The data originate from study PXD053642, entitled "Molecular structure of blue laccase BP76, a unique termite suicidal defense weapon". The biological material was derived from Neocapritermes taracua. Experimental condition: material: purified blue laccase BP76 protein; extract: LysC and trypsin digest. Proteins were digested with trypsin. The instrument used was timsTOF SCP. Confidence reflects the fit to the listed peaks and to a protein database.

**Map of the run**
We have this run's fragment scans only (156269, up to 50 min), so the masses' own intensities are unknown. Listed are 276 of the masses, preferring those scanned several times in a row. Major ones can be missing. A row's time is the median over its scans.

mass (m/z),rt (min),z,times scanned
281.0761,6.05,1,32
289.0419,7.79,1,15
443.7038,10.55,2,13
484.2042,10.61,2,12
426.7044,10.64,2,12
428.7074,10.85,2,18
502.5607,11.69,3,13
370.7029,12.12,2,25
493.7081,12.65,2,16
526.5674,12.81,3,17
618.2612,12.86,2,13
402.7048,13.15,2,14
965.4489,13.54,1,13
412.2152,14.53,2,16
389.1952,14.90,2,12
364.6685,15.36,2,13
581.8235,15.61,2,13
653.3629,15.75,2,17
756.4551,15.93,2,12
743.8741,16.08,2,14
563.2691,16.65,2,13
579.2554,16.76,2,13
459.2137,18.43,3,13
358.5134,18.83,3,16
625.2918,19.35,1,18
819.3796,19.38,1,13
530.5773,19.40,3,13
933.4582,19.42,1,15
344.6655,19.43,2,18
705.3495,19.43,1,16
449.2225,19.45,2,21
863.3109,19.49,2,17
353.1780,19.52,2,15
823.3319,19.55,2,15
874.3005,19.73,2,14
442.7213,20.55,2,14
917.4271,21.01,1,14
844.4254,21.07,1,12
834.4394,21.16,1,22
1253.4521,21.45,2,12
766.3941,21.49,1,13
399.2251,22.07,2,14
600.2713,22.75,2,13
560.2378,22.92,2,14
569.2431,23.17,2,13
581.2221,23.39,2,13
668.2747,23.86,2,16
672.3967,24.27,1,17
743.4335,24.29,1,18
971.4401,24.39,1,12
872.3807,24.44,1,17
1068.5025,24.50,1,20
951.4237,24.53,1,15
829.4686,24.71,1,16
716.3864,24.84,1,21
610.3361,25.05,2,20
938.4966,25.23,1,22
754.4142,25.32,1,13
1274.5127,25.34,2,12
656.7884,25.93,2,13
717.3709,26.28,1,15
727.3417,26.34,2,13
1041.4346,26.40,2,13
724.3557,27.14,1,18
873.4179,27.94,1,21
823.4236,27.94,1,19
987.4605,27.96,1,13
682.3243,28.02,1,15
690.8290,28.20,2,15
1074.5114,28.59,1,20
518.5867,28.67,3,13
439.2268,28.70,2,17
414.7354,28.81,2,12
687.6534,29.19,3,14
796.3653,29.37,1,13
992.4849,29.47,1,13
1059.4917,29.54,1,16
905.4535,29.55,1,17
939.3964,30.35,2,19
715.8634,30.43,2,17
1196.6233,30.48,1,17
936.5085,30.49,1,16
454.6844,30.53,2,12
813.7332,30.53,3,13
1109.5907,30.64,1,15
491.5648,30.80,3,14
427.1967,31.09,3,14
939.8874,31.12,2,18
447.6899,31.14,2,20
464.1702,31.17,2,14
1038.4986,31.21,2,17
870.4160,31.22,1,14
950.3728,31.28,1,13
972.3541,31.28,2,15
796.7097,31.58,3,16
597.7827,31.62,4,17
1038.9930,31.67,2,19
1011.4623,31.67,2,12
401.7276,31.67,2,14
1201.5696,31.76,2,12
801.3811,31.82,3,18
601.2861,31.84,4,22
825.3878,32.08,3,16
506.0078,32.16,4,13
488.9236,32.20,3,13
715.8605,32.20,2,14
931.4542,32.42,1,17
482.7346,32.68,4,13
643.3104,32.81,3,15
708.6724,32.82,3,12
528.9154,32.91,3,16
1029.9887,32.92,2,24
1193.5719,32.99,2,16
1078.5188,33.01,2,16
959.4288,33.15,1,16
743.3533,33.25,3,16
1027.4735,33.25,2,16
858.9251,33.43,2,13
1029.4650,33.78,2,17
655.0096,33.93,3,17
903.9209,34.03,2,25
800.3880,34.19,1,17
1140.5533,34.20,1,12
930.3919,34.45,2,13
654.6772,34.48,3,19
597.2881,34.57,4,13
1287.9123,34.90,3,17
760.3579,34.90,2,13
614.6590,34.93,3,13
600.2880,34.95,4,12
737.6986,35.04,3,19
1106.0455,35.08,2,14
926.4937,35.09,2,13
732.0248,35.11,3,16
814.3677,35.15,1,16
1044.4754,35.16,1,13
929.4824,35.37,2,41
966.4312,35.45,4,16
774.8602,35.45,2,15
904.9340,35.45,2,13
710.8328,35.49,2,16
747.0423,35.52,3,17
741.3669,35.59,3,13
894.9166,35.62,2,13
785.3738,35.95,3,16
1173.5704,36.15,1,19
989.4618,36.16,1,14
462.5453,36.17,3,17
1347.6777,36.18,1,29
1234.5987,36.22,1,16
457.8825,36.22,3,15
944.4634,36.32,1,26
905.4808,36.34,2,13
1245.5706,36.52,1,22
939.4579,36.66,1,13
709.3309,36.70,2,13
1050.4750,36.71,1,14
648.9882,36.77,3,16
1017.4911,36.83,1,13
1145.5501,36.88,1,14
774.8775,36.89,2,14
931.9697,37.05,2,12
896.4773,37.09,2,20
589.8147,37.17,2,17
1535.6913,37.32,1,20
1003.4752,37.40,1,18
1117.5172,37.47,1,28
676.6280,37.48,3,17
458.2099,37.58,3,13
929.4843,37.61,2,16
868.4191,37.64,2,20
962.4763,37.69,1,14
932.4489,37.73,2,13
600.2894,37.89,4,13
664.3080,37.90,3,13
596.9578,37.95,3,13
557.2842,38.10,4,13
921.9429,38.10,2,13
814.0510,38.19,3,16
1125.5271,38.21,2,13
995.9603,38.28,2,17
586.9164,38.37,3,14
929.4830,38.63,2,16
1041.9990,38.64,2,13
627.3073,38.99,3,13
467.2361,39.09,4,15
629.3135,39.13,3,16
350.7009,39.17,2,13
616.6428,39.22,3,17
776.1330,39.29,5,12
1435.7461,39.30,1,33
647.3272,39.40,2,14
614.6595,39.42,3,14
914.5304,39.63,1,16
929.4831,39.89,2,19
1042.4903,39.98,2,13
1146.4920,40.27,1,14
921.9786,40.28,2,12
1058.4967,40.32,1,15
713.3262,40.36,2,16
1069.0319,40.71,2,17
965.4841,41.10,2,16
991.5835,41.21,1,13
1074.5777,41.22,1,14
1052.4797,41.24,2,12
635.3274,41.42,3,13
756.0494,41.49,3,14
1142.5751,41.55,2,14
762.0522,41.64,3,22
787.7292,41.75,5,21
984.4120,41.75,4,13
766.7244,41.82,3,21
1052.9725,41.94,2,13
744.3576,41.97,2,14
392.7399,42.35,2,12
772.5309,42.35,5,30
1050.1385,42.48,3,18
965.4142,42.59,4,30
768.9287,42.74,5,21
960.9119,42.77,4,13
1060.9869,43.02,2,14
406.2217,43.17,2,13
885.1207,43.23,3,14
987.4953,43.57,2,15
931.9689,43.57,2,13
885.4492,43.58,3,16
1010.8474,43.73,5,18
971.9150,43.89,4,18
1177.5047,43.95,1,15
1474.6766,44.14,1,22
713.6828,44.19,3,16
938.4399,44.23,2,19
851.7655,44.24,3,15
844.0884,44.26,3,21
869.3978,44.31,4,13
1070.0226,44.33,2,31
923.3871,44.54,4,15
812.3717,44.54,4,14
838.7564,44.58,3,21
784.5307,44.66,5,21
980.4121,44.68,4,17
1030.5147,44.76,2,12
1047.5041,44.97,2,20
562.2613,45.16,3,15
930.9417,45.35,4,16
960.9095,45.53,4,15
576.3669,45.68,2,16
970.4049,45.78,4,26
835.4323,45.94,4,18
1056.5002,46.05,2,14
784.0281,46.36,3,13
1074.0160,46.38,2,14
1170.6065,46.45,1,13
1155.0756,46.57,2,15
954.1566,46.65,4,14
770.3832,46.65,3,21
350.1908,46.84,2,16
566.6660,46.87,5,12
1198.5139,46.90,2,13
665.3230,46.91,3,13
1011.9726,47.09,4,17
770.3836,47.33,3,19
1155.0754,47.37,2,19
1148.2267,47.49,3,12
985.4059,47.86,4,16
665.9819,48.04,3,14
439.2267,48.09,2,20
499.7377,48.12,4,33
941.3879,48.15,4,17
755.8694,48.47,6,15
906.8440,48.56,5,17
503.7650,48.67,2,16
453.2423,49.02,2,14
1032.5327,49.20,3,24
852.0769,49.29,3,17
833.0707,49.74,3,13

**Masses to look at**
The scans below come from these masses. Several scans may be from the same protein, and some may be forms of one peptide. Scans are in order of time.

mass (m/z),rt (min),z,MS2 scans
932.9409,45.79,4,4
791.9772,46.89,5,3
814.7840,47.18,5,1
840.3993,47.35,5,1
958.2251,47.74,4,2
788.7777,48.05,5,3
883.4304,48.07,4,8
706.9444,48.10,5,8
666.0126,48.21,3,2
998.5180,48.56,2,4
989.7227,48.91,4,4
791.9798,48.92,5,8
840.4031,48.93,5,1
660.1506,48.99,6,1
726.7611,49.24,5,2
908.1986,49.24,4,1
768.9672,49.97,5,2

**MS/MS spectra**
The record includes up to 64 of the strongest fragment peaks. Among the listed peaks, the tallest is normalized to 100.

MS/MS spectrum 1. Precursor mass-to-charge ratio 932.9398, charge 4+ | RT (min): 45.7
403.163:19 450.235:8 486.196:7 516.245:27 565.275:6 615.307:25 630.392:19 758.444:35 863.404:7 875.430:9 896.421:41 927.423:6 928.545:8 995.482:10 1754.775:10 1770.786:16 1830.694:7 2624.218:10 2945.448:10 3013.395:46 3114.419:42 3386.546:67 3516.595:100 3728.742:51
Assigned peaks:
* 403.163 = internal-VMGD
* 450.235 = y3
* 516.245 = b5
* 565.275 = y4
* 615.307 = b6
* 896.421 = y7
* 995.482 = y8
* 3013.395 = y25
* 3114.419 = y26
* 3516.595 = y30
* 3728.742 = prec
Ranking:
1) IVMGDVTPASDLHHPFHLHGYDFFVIAM[Oxidation]DQFR | tentative

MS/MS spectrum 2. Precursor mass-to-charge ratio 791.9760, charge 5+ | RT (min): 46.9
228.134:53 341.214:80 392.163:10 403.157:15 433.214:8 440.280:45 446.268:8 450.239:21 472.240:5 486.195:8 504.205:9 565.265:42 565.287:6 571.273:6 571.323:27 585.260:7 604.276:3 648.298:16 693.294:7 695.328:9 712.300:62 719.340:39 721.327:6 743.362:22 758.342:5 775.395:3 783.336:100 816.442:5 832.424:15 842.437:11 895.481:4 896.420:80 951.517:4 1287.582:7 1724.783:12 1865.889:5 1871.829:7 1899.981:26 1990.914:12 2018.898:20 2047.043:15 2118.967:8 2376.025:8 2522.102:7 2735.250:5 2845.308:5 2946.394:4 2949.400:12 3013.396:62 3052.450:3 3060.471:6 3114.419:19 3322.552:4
Assigned peaks:
* 228.134 = b2
* 341.214 = b3
* 403.157 = internal-VMGD
* 433.214 = y3-NH3
* 440.280 = b4
* 450.239 = y3
* 565.265 = y4
* 571.323 = b5
* 648.298 = y5-CH4SO
* 712.300 = y5
* 719.340 = y6-CH4SO
* 743.362 = b7
* 783.336 = y6
* 832.424 = y7-CH4SO
* 842.437 = b8
* 896.420 = y7
* 2845.308 = y23
* 2949.400 = y25-CH4SO
* 3013.396 = y25
* 3060.471 = b27
* 3114.419 = y26
Ranking:
1) VQIVMGDVTPASDLHHPFHLHGYDFFVIAM[Oxidation]DQFR | fairly confident

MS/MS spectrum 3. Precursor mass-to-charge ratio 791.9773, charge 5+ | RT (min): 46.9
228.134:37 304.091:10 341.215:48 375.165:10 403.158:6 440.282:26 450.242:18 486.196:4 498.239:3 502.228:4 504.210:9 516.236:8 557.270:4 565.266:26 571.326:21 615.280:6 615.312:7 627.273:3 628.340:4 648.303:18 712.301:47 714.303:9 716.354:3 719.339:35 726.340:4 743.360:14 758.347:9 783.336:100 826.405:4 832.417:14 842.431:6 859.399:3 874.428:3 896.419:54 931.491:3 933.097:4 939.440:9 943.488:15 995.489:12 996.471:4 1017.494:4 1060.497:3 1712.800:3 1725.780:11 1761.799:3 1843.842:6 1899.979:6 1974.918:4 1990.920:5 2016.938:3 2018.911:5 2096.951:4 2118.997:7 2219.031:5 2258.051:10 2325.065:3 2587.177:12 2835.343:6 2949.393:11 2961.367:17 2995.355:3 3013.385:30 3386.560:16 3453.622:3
The same precursor as scan 2 and at about the same time. The peaks in common include that scan's b7, b8, y3, y4, y5, y6, y7 and y25.
Assigned peaks:
* 228.134 = b2
* 304.091 = internal-MGD
* 341.215 = b3
* 403.158 = internal-VMGD
* 440.282 = b4
* 450.242 = y3
* 565.266 = y4
* 571.326 = b5
* 628.340 = b6
* 648.303 = y5-CH4SO
* 712.301 = y5
* 719.339 = y6-CH4SO
* 726.340 = b7-NH3
* 743.360 = b7
* 783.336 = y6
* 832.417 = y7-CH4SO
* 842.431 = b8
* 896.419 = y7
* 931.491 = y8-CH4SO
* 943.488 = b9
* 995.489 = y8
* 1761.799 = y14
* 2949.393 = y25-CH4SO
* 2961.367 = b26
* 2995.355 = y25-H2O
* 3013.385 = y25
Ranking:
1) VQIVMGDVTPASDLHHPFHLHGYDFFVIAM[Oxidation]DQFR | fairly confident

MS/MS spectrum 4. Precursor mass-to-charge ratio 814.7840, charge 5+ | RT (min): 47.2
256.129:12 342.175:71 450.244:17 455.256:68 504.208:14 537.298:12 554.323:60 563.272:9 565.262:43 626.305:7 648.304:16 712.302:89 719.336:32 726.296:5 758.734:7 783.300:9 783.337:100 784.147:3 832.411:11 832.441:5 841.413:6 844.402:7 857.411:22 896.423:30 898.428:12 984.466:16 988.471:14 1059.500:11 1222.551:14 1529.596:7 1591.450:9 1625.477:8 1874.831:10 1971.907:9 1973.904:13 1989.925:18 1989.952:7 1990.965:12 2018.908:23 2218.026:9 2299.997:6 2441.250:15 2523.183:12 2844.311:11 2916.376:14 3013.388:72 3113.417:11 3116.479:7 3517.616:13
Compared with scan 3, this peptide measures about 114.03 Da heavier. Shared peaks include that scan's y3, y4, y5, y6, y7 and y25. Shifted by that mass: scan 3's b2 to 342.175 (b3 here), b3 to 455.256 (b4 here), b4 to 554.323 (b5 here), b7 to 857.411 (b8 here).
Assigned peaks:
* 256.129 = internal-PAS
* 342.175 = b3
* 450.244 = y3
* 455.256 = b4
* 537.298 = b5-NH3
* 554.323 = b5
* 563.272 = y9-NH3++
* 565.262 = y4
* 648.304 = y5-CH4SO
* 712.302 = y5
* 719.336 = y6-CH4SO
* 783.337 = y6
* 857.411 = b8
* 896.423 = y7
* 2916.376 = y24
* 3013.388 = y25
Ranking:
1) NVQIVMGDVTPASDLHHPFHLHGYDFFVIAM[Oxidation]DQFR | fairly confident

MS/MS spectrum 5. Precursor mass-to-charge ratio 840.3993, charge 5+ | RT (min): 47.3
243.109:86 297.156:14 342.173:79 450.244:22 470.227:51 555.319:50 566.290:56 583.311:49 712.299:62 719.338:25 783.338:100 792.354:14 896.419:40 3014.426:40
Against scan 4, this peptide measures about 128.08 Da heavier. Shared peaks include that scan's y3, y5, y6 and y7.
Assigned peaks:
* 243.109 = b3
* 342.173 = b4
* 450.244 = y3
* 470.227 = b5
* 555.319 = a6
* 566.290 = b6-NH3
* 583.311 = b6
* 712.299 = y5
* 719.338 = y6-CH4SO
* 783.338 = y6
* 896.419 = y7
Ranking:
1) GANVQIVMGDVTPASDLHHPFHLHGYDFFVIAM[Oxidation]DQFR | tentative

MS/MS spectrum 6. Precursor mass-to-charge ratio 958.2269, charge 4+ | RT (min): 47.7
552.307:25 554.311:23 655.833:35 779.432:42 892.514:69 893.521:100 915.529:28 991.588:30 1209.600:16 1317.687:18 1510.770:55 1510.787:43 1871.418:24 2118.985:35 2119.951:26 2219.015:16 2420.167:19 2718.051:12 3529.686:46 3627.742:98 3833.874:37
Assigned peaks:
* 552.307 = b6
* 779.432 = b8
* 892.514 = b9
* 991.588 = b10
* 1510.787 = b15
* 3627.742 = b33
Ranking:
1) VPLGANVQIVM[Oxidation]GDVTPASDLHHPFHLHGYDFFVIA | tentative

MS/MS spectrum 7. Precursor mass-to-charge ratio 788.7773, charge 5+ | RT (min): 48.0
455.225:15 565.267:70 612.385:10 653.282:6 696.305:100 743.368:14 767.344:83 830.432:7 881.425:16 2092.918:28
Against scan 2, this peptide measures about 15.99 Da lighter. Shared peaks include scan 2's b7 and y4. Moved by the same mass: that scan's y5 to 696.305, y6 to 767.344.
Assigned peaks:
* 565.267 = y4
* 696.305 = y5
* 743.368 = b7
* 767.344 = y6
Ranking:
1) VQIVMGDVTPASDLHHPFHLHGYDFFVIAMDQFR | tentative

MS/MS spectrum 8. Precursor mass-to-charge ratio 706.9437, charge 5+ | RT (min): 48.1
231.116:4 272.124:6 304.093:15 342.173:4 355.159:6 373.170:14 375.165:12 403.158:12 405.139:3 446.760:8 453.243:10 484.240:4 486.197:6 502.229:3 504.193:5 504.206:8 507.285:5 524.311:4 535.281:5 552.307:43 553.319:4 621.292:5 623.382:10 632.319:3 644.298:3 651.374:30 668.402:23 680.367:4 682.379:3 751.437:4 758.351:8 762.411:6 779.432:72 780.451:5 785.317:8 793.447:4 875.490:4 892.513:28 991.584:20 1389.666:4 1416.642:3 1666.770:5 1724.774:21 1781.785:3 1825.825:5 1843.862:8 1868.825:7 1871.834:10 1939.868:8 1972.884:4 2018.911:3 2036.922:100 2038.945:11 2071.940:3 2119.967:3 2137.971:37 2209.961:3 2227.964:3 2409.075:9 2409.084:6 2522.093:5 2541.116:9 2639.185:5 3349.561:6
Assigned peaks:
* 231.116 = internal-VM
* 304.093 = internal-MGD
* 342.173 = internal-NVQ
* 373.170 = internal-GDVT
* 403.158 = internal-VMGD
* 453.243 = internal-PLGAN
* 524.311 = a6
* 535.281 = b6-NH3
* 552.307 = b6
* 621.292 = internal-PASDLH
* 623.382 = a7
* 632.319 = internal-PFHLH
* 651.374 = b7
* 751.437 = a8
* 762.411 = b8-NH3
* 779.432 = b8
* 785.317 = y6
* 875.490 = b9-NH3
* 892.513 = b9
* 991.584 = b10
* 1416.642 = y11
* 1666.770 = y13
* 1781.785 = y14
* 1868.825 = y15
* 1939.868 = y16
* 2018.911 = y17-H2O
* 2036.922 = y17
* 2119.967 = y18-H2O
* 2137.971 = y18
* 2409.084 = y21
* 2522.093 = y22-H2O
* 2639.185 = y23
Ranking:
1) VPLGANVQIVMGDVTPASDLHHPFHLHGYDFF | fairly confident

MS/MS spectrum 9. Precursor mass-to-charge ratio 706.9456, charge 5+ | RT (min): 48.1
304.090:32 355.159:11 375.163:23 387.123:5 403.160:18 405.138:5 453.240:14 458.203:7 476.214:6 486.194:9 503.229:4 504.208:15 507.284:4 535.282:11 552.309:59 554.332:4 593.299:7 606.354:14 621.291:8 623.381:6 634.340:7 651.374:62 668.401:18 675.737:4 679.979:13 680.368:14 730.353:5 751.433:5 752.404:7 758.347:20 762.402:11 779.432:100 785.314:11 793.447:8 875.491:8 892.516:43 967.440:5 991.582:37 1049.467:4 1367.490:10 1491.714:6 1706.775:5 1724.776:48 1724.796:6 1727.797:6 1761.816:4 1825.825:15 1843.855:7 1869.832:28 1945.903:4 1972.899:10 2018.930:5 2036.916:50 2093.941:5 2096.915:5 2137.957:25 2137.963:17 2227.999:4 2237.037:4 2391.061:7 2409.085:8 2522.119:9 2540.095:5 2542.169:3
The same precursor as scan 8 and at about the same time. Recurring here: that scan's b7, b8, b9, b10, y6, y17, y18 and y21.
Assigned peaks:
* 304.090 = internal-MGD
* 403.160 = internal-VMGD
* 453.240 = internal-PLGAN
* 503.229 = internal-DLHH
* 535.282 = b6-NH3
* 552.309 = b6
* 621.291 = internal-PASDLH
* 623.381 = a7
* 651.374 = b7
* 751.433 = a8
* 762.402 = b8-NH3
* 779.432 = b8
* 785.314 = y6
* 875.491 = b9-NH3
* 892.516 = b9
* 991.582 = b10
* 2036.916 = y17
* 2137.963 = y18
* 2237.037 = y19
* 2391.061 = y21-H2O
* 2409.085 = y21
* 2522.119 = y22-H2O
* 2540.095 = y22
Ranking:
1) VPLGANVQIVMGDVTPASDLHHPFHLHGYDFF | fairly confident

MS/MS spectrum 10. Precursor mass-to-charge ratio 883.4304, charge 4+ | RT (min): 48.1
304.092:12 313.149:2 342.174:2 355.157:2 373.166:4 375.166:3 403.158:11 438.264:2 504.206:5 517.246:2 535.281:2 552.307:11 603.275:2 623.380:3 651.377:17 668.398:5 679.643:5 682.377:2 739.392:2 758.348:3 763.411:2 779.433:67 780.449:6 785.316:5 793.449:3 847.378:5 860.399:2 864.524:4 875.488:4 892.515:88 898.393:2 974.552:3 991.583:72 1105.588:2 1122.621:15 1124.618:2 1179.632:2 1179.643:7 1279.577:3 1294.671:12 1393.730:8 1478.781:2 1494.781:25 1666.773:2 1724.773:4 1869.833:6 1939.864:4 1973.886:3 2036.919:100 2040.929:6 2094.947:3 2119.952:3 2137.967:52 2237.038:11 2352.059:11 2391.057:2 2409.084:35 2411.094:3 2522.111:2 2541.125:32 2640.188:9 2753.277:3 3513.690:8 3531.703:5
The same neutral mass as scan 9, at another charge and at about the same time. The peaks in common include scan 9's b8, b9, b10, y6, y17, y18, y19 and y21.
Assigned peaks:
* 304.092 = internal-MGD
* 313.149 = y2
* 342.174 = internal-NVQ
* 373.166 = internal-GDVT
* 403.158 = internal-VMGD
* 438.264 = b5
* 535.281 = b6-NH3
* 552.307 = b6
* 623.380 = a7
* 651.377 = b7
* 679.643 = y17+++
* 779.433 = b8
* 785.316 = y6
* 847.378 = y22+++
* 864.524 = a9
* 875.488 = b9-NH3
* 892.515 = b9
* 898.393 = y7
* 974.552 = b10-NH3
* 991.583 = b10
* 1105.588 = b11-NH3
* 1122.621 = b11
* 1179.643 = b12
* 1279.577 = y10
* 1294.671 = b13
* 1393.730 = b14
* 1494.781 = b15
* 1666.773 = y13
* 1939.864 = y16
* 2036.919 = y17
* 2119.952 = y18-H2O
* 2137.967 = y18
* 2237.038 = y19
* 2352.059 = y20
* 2391.057 = y21-H2O
* 2409.084 = y21
* 2522.111 = y22-H2O
Ranking:
1) VPLGANVQIVMGDVTPASDLHHPFHLHGYDFF | confident

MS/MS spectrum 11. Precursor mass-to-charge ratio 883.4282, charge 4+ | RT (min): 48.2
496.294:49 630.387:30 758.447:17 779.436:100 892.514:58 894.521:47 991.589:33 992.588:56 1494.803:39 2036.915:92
The same neutral mass as scan 8, at another charge and at about the same time. Shared peaks include scan 8's b8, b9, b10 and y17.
Assigned peaks:
* 779.436 = b8
* 892.514 = b9
* 991.589 = b10
* 1494.803 = b15
* 2036.915 = y17
Ranking:
1) VPLGANVQIVMGDVTPASDLHHPFHLHGYDFF | tentative

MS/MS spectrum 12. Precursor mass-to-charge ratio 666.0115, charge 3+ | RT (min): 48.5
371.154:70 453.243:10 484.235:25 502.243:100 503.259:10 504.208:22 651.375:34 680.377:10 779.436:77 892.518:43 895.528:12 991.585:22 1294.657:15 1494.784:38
Compared with scan 8, the neutral mass is about 1534.67 Da lighter. The peaks in common include scan 8's b7, b8, b9 and b10. Moved by the same mass: scan 8's y17 to 502.243 (y5 here).
Assigned peaks:
* 371.154 = internal-PASD
* 453.243 = internal-PLGAN
* 484.235 = y5-H2O
* 502.243 = y5
* 651.375 = b7
* 779.436 = b8
* 892.518 = b9
* 991.585 = b10
* 1294.657 = b13
* 1494.784 = b15
Ranking:
1) VPLGANVQIVMGDVTPASDL | fairly confident

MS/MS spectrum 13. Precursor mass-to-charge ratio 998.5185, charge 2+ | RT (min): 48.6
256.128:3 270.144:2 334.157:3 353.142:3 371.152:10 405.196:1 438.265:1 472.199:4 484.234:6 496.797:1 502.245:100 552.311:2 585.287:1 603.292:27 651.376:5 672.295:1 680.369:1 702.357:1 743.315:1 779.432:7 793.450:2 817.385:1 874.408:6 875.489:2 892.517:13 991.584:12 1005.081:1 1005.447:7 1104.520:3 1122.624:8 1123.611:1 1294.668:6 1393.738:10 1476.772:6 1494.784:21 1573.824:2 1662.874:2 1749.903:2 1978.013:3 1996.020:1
Same neutral mass as scan 12, in a different charge state and at about the same time. The peaks in common include scan 12's b7, b8, b9, b10, b13, b15 and y5.
Assigned peaks:
* 256.128 = internal-PAS
* 270.144 = internal-TPA
* 334.157 = y3
* 371.152 = internal-PASD
* 405.196 = y4
* 438.265 = b5
* 484.234 = y5-H2O
* 502.245 = y5
* 552.311 = b6
* 585.287 = y6-H2O
* 603.292 = y6
* 651.376 = b7
* 702.357 = y7
* 779.432 = b8
* 817.385 = y8
* 874.408 = y9
* 875.489 = b9-NH3
* 892.517 = b9
* 991.584 = b10
* 1005.447 = y10
* 1104.520 = y11
* 1122.624 = b11
* 1294.668 = b13
* 1393.738 = b14
* 1476.772 = b15-H2O
* 1494.784 = b15
* 1573.824 = b16-H2O
* 1662.874 = b17
* 1749.903 = b18
* 1996.020 = prec
Ranking:
1) VPLGANVQIVMGDVTPASDL | confident

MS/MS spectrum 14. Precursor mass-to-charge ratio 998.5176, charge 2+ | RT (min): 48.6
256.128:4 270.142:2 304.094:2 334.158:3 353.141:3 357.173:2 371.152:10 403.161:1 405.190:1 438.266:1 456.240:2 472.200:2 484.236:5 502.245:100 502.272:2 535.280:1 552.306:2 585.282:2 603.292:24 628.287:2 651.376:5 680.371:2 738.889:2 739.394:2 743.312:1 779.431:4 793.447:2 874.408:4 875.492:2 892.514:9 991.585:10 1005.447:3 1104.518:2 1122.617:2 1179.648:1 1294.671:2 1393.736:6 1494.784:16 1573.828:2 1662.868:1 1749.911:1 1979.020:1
Same precursor as scan 13 and at about the same time. Shared peaks include that scan's b18, y3, y4, y5, y6, y9, y10 and y11.
Assigned peaks:
* 256.128 = internal-PAS
* 270.142 = internal-TPA
* 304.094 = internal-MGD
* 334.158 = y3
* 357.173 = internal-TPAS
* 371.152 = internal-PASD
* 403.161 = internal-VMGD
* 405.190 = y4
* 438.266 = b5
* 484.236 = y5-H2O
* 502.245 = y5
* 535.280 = b6-NH3
* 552.306 = b6
* 585.282 = y6-H2O
* 603.292 = y6
* 651.376 = b7
* 779.431 = b8
* 874.408 = y9
* 875.492 = b9-NH3
* 892.514 = b9
* 991.585 = b10
* 1005.447 = y10
* 1104.518 = y11
* 1122.617 = b11
* 1179.648 = b12
* 1294.671 = b13
* 1393.736 = b14
* 1494.784 = b15
* 1573.828 = b16-H2O
* 1662.868 = b17
* 1749.911 = b18
Ranking:
1) VPLGANVQIVMGDVTPASDL | confident

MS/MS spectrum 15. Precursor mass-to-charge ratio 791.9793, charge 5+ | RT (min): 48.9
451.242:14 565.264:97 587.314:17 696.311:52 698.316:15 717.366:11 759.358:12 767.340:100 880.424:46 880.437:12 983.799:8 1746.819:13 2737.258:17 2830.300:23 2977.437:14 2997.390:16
Assigned peaks:
* 565.264 = y4
* 587.314 = b5
* 696.311 = y5
* 759.358 = b7
* 767.340 = y6
* 880.437 = y7
* 2830.300 = b25
* 2997.390 = y25
Ranking:
1) VQIVM[Oxidation]GDVTPASDLHHPFHLHGYDFFVIAMDQFR | fairly confident

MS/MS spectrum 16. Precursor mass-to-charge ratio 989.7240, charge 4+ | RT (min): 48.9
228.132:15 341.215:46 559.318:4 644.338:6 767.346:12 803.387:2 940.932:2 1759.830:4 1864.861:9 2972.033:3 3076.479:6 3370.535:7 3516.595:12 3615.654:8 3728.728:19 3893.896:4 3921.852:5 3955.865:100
Assigned peaks:
* 228.132 = b2
* 341.215 = b3
* 644.338 = b6
* 767.346 = y6
* 1864.861 = y32++
* 3516.595 = y30
* 3615.654 = y31
* 3728.728 = y32
* 3955.865 = prec
Ranking:
1) VQIVM[Oxidation]GDVTPASDLHHPFHLHGYDFFVIAMDQFR | tentative

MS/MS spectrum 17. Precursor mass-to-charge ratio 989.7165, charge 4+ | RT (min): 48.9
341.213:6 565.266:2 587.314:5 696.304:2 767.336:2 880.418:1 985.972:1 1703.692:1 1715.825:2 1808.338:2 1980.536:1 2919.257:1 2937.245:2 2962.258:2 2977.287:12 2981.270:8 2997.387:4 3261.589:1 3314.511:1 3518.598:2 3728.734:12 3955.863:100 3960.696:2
Same neutral mass as scan 15, in a different charge state and at about the same time. Shared peaks include scan 15's b5, y4, y5, y6, y7 and y25.
Assigned peaks:
* 341.213 = b3
* 565.266 = y4
* 587.314 = b5
* 696.304 = y5
* 767.336 = y6
* 880.418 = y7
* 1808.338 = y31++
* 2997.387 = y25
* 3728.734 = y32
* 3955.863 = prec
Ranking:
1) VQIVM[Oxidation]GDVTPASDLHHPFHLHGYDFFVIAMDQFR | tentative

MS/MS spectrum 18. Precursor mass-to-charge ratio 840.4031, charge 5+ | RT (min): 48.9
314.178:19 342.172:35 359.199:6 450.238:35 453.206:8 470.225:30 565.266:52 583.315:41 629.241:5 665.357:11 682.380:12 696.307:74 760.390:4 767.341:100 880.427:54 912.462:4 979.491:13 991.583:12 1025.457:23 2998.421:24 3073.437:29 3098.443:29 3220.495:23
Relative to scan 15, the neutral mass is about 242.12 Da heavier. The peaks in common include that scan's y4, y5, y6 and y7.
Assigned peaks:
* 314.178 = a4
* 342.172 = b4
* 450.238 = y3
* 453.206 = b5-NH3
* 470.225 = b5
* 565.266 = y4
* 583.315 = b6
* 665.357 = b7-NH3
* 682.380 = b7
* 696.307 = y5
* 767.341 = y6
* 880.427 = y7
* 979.491 = y8
* 3098.443 = y26
Ranking:
1) GANVQIVM[Oxidation]GDVTPASDLHHPFHLHGYDFFVIAMDQFR | fairly confident

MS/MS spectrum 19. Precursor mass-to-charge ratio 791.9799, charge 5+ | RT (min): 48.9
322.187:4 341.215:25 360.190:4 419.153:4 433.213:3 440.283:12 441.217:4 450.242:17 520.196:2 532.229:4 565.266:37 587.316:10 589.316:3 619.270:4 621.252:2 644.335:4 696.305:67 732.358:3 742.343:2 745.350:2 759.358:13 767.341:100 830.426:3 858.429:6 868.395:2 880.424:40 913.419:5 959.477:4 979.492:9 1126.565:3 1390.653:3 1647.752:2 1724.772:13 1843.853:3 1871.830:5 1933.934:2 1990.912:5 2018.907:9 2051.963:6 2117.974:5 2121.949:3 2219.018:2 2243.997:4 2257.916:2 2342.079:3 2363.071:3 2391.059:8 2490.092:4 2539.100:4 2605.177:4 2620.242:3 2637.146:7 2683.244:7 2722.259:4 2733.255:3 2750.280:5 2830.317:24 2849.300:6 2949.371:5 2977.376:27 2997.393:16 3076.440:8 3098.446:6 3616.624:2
Same precursor as scan 15 and at about the same time. Shared peaks include scan 15's b5, b7, b25, y4, y5, y6, y7 and y25.
Assigned peaks:
* 322.187 = y2
* 341.215 = b3
* 360.190 = internal-IVM[Oxidation]
* 419.153 = internal-VM[Oxidation]GD
* 433.213 = y3-NH3
* 440.283 = b4
* 450.242 = y3
* 565.266 = y4
* 587.316 = b5
* 644.335 = b6
* 696.305 = y5
* 742.343 = b7-NH3
* 759.358 = b7
* 767.341 = y6
* 858.429 = b8
* 880.424 = y7
* 959.477 = b9
* 979.492 = y8
* 1126.565 = y9
* 1647.752 = y28-H2O++
* 2683.244 = b24
* 2830.317 = b25
* 2949.371 = a26
* 2977.376 = b26
* 2997.393 = y25
* 3076.440 = b27
* 3098.446 = y26
Ranking:
1) VQIVM[Oxidation]GDVTPASDLHHPFHLHGYDFFVIAMDQFR | fairly confident

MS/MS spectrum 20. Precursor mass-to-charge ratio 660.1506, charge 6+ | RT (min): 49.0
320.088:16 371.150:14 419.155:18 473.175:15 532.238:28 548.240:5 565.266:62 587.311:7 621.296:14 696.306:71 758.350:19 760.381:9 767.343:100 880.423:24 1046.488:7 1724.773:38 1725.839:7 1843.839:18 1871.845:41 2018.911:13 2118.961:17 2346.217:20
Same neutral mass as scan 15, in a different charge state and at about the same time. The peaks in common include scan 15's b5, y4, y5, y6 and y7.
Assigned peaks:
* 320.088 = internal-M[Oxidation]GD
* 371.150 = internal-PASD
* 419.155 = internal-VM[Oxidation]GD
* 473.175 = internal-HGYD
* 548.240 = y4-NH3
* 565.266 = y4
* 587.311 = b5
* 621.296 = internal-PASDLH
* 696.306 = y5
* 767.343 = y6
* 880.423 = y7
Ranking:
1) VQIVM[Oxidation]GDVTPASDLHHPFHLHGYDFFVIAMDQFR | tentative

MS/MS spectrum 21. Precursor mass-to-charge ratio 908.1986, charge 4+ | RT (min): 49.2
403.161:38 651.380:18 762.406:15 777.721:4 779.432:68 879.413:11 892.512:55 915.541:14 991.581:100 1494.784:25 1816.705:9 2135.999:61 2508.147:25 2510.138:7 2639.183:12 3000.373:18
Against scan 10, the neutral mass is about 99.07 Da heavier. Recurring here: scan 10's b7, b8, b9, b10 and b15. Shifted by that mass: that scan's y17 to 2135.999 (y18 here), y21 to 2508.147 (y22 here).
Assigned peaks:
* 403.161 = internal-VMGD
* 651.380 = b7
* 762.406 = b8-NH3
* 779.432 = b8
* 892.512 = b9
* 991.581 = b10
* 1494.784 = b15
* 2135.999 = y18
* 2508.147 = y22
* 2639.183 = y23
Ranking:
1) VPLGANVQIVMGDVTPASDLHHPFHLHGYDFFV | tentative

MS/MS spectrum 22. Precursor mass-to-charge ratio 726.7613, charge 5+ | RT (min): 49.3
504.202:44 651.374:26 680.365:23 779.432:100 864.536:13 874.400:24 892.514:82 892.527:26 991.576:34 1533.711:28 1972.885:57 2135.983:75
Against scan 10, this peptide measures about 99.08 Da heavier. The peaks in common include scan 10's b7, b8, b9 and b10. Moved by the same mass: scan 10's y17 to 2135.983 (y18 here).
Assigned peaks:
* 651.374 = b7
* 779.432 = b8
* 892.514 = b9
* 991.576 = b10
* 2135.983 = y18
Ranking:
1) VPLGANVQIVMGDVTPASDLHHPFHLHGYDFFV | tentative

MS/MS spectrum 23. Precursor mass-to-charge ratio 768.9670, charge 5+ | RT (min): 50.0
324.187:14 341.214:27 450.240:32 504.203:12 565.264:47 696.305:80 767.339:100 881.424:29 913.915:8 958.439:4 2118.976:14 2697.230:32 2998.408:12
Relative to scan 15, this peptide measures about 115.06 Da lighter. The peaks in common include scan 15's y4, y5 and y6.
Assigned peaks:
* 324.187 = b3-NH3
* 341.214 = b3
* 450.240 = y3
* 565.264 = y4
* 696.305 = y5
* 767.339 = y6
* 2697.230 = b24-H2O
Ranking:
1) QIVMGDVTPASDLHHPFHLHGYDFFVIAMDQFR | tentative

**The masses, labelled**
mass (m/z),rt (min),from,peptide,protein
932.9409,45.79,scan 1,IVMGDVTPASDLHHPFHLHGYDFFVIAM[Oxidation]DQFR (uncertain),"Laccase BP76 (A0A0S3AND7), if the peptide is right"
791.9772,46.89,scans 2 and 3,VQIVMGDVTPASDLHHPFHLHGYDFFVIAM[Oxidation]DQFR,Laccase BP76 (A0A0S3AND7)
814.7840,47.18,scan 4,NVQIVMGDVTPASDLHHPFHLHGYDFFVIAM[Oxidation]DQFR,Laccase BP76 (A0A0S3AND7)
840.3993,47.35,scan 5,GANVQIVMGDVTPASDLHHPFHLHGYDFFVIAM[Oxidation]DQFR (uncertain),"Laccase BP76 (A0A0S3AND7), if the peptide is right"
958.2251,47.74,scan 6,VPLGANVQIVM[Oxidation]GDVTPASDLHHPFHLHGYDFFVIA (uncertain),"Laccase BP76 (A0A0S3AND7), if the peptide is right"
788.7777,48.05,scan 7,VQIVMGDVTPASDLHHPFHLHGYDFFVIAMDQFR (uncertain),"Laccase BP76 (A0A0S3AND7), if the peptide is right"
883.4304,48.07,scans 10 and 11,VPLGANVQIVMGDVTPASDLHHPFHLHGYDFF,Laccase BP76 (A0A0S3AND7)
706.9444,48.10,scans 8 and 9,VPLGANVQIVMGDVTPASDLHHPFHLHGYDFF,Laccase BP76 (A0A0S3AND7)
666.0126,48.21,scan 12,VPLGANVQIVMGDVTPASDL,Laccase BP76 (A0A0S3AND7)
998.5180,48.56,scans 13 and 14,VPLGANVQIVMGDVTPASDL,Laccase BP76 (A0A0S3AND7)
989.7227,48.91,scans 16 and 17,VQIVM[Oxidation]GDVTPASDLHHPFHLHGYDFFVIAMDQFR (uncertain),"Laccase BP76 (A0A0S3AND7), if the peptide is right"
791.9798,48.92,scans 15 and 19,VQIVM[Oxidation]GDVTPASDLHHPFHLHGYDFFVIAMDQFR,Laccase BP76 (A0A0S3AND7)
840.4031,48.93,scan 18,GANVQIVM[Oxidation]GDVTPASDLHHPFHLHGYDFFVIAMDQFR,Laccase BP76 (A0A0S3AND7)
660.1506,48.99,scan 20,VQIVM[Oxidation]GDVTPASDLHHPFHLHGYDFFVIAMDQFR (uncertain),"Laccase BP76 (A0A0S3AND7), if the peptide is right"
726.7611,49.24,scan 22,VPLGANVQIVMGDVTPASDLHHPFHLHGYDFFV (uncertain),"Laccase BP76 (A0A0S3AND7), if the peptide is right"
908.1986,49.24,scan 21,VPLGANVQIVMGDVTPASDLHHPFHLHGYDFFV (uncertain),"Laccase BP76 (A0A0S3AND7), if the peptide is right"
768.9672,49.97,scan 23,QIVMGDVTPASDLHHPFHLHGYDFFVIAMDQFR (uncertain),"Laccase BP76 (A0A0S3AND7), if the peptide is right"

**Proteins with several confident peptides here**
- Scans 2, 3, 4, 8, 9, 10, 12, 13, 14, 15, 18 and 19: 5 peptides of Laccase BP76 (A0A0S3AND7, Neocapritermes taracua). These scans cover residues 522-561 of its 657 residues. Scans 1, 5, 6, 7, 11, 16, 17, 20, 21, 22 and 23 may belong here too.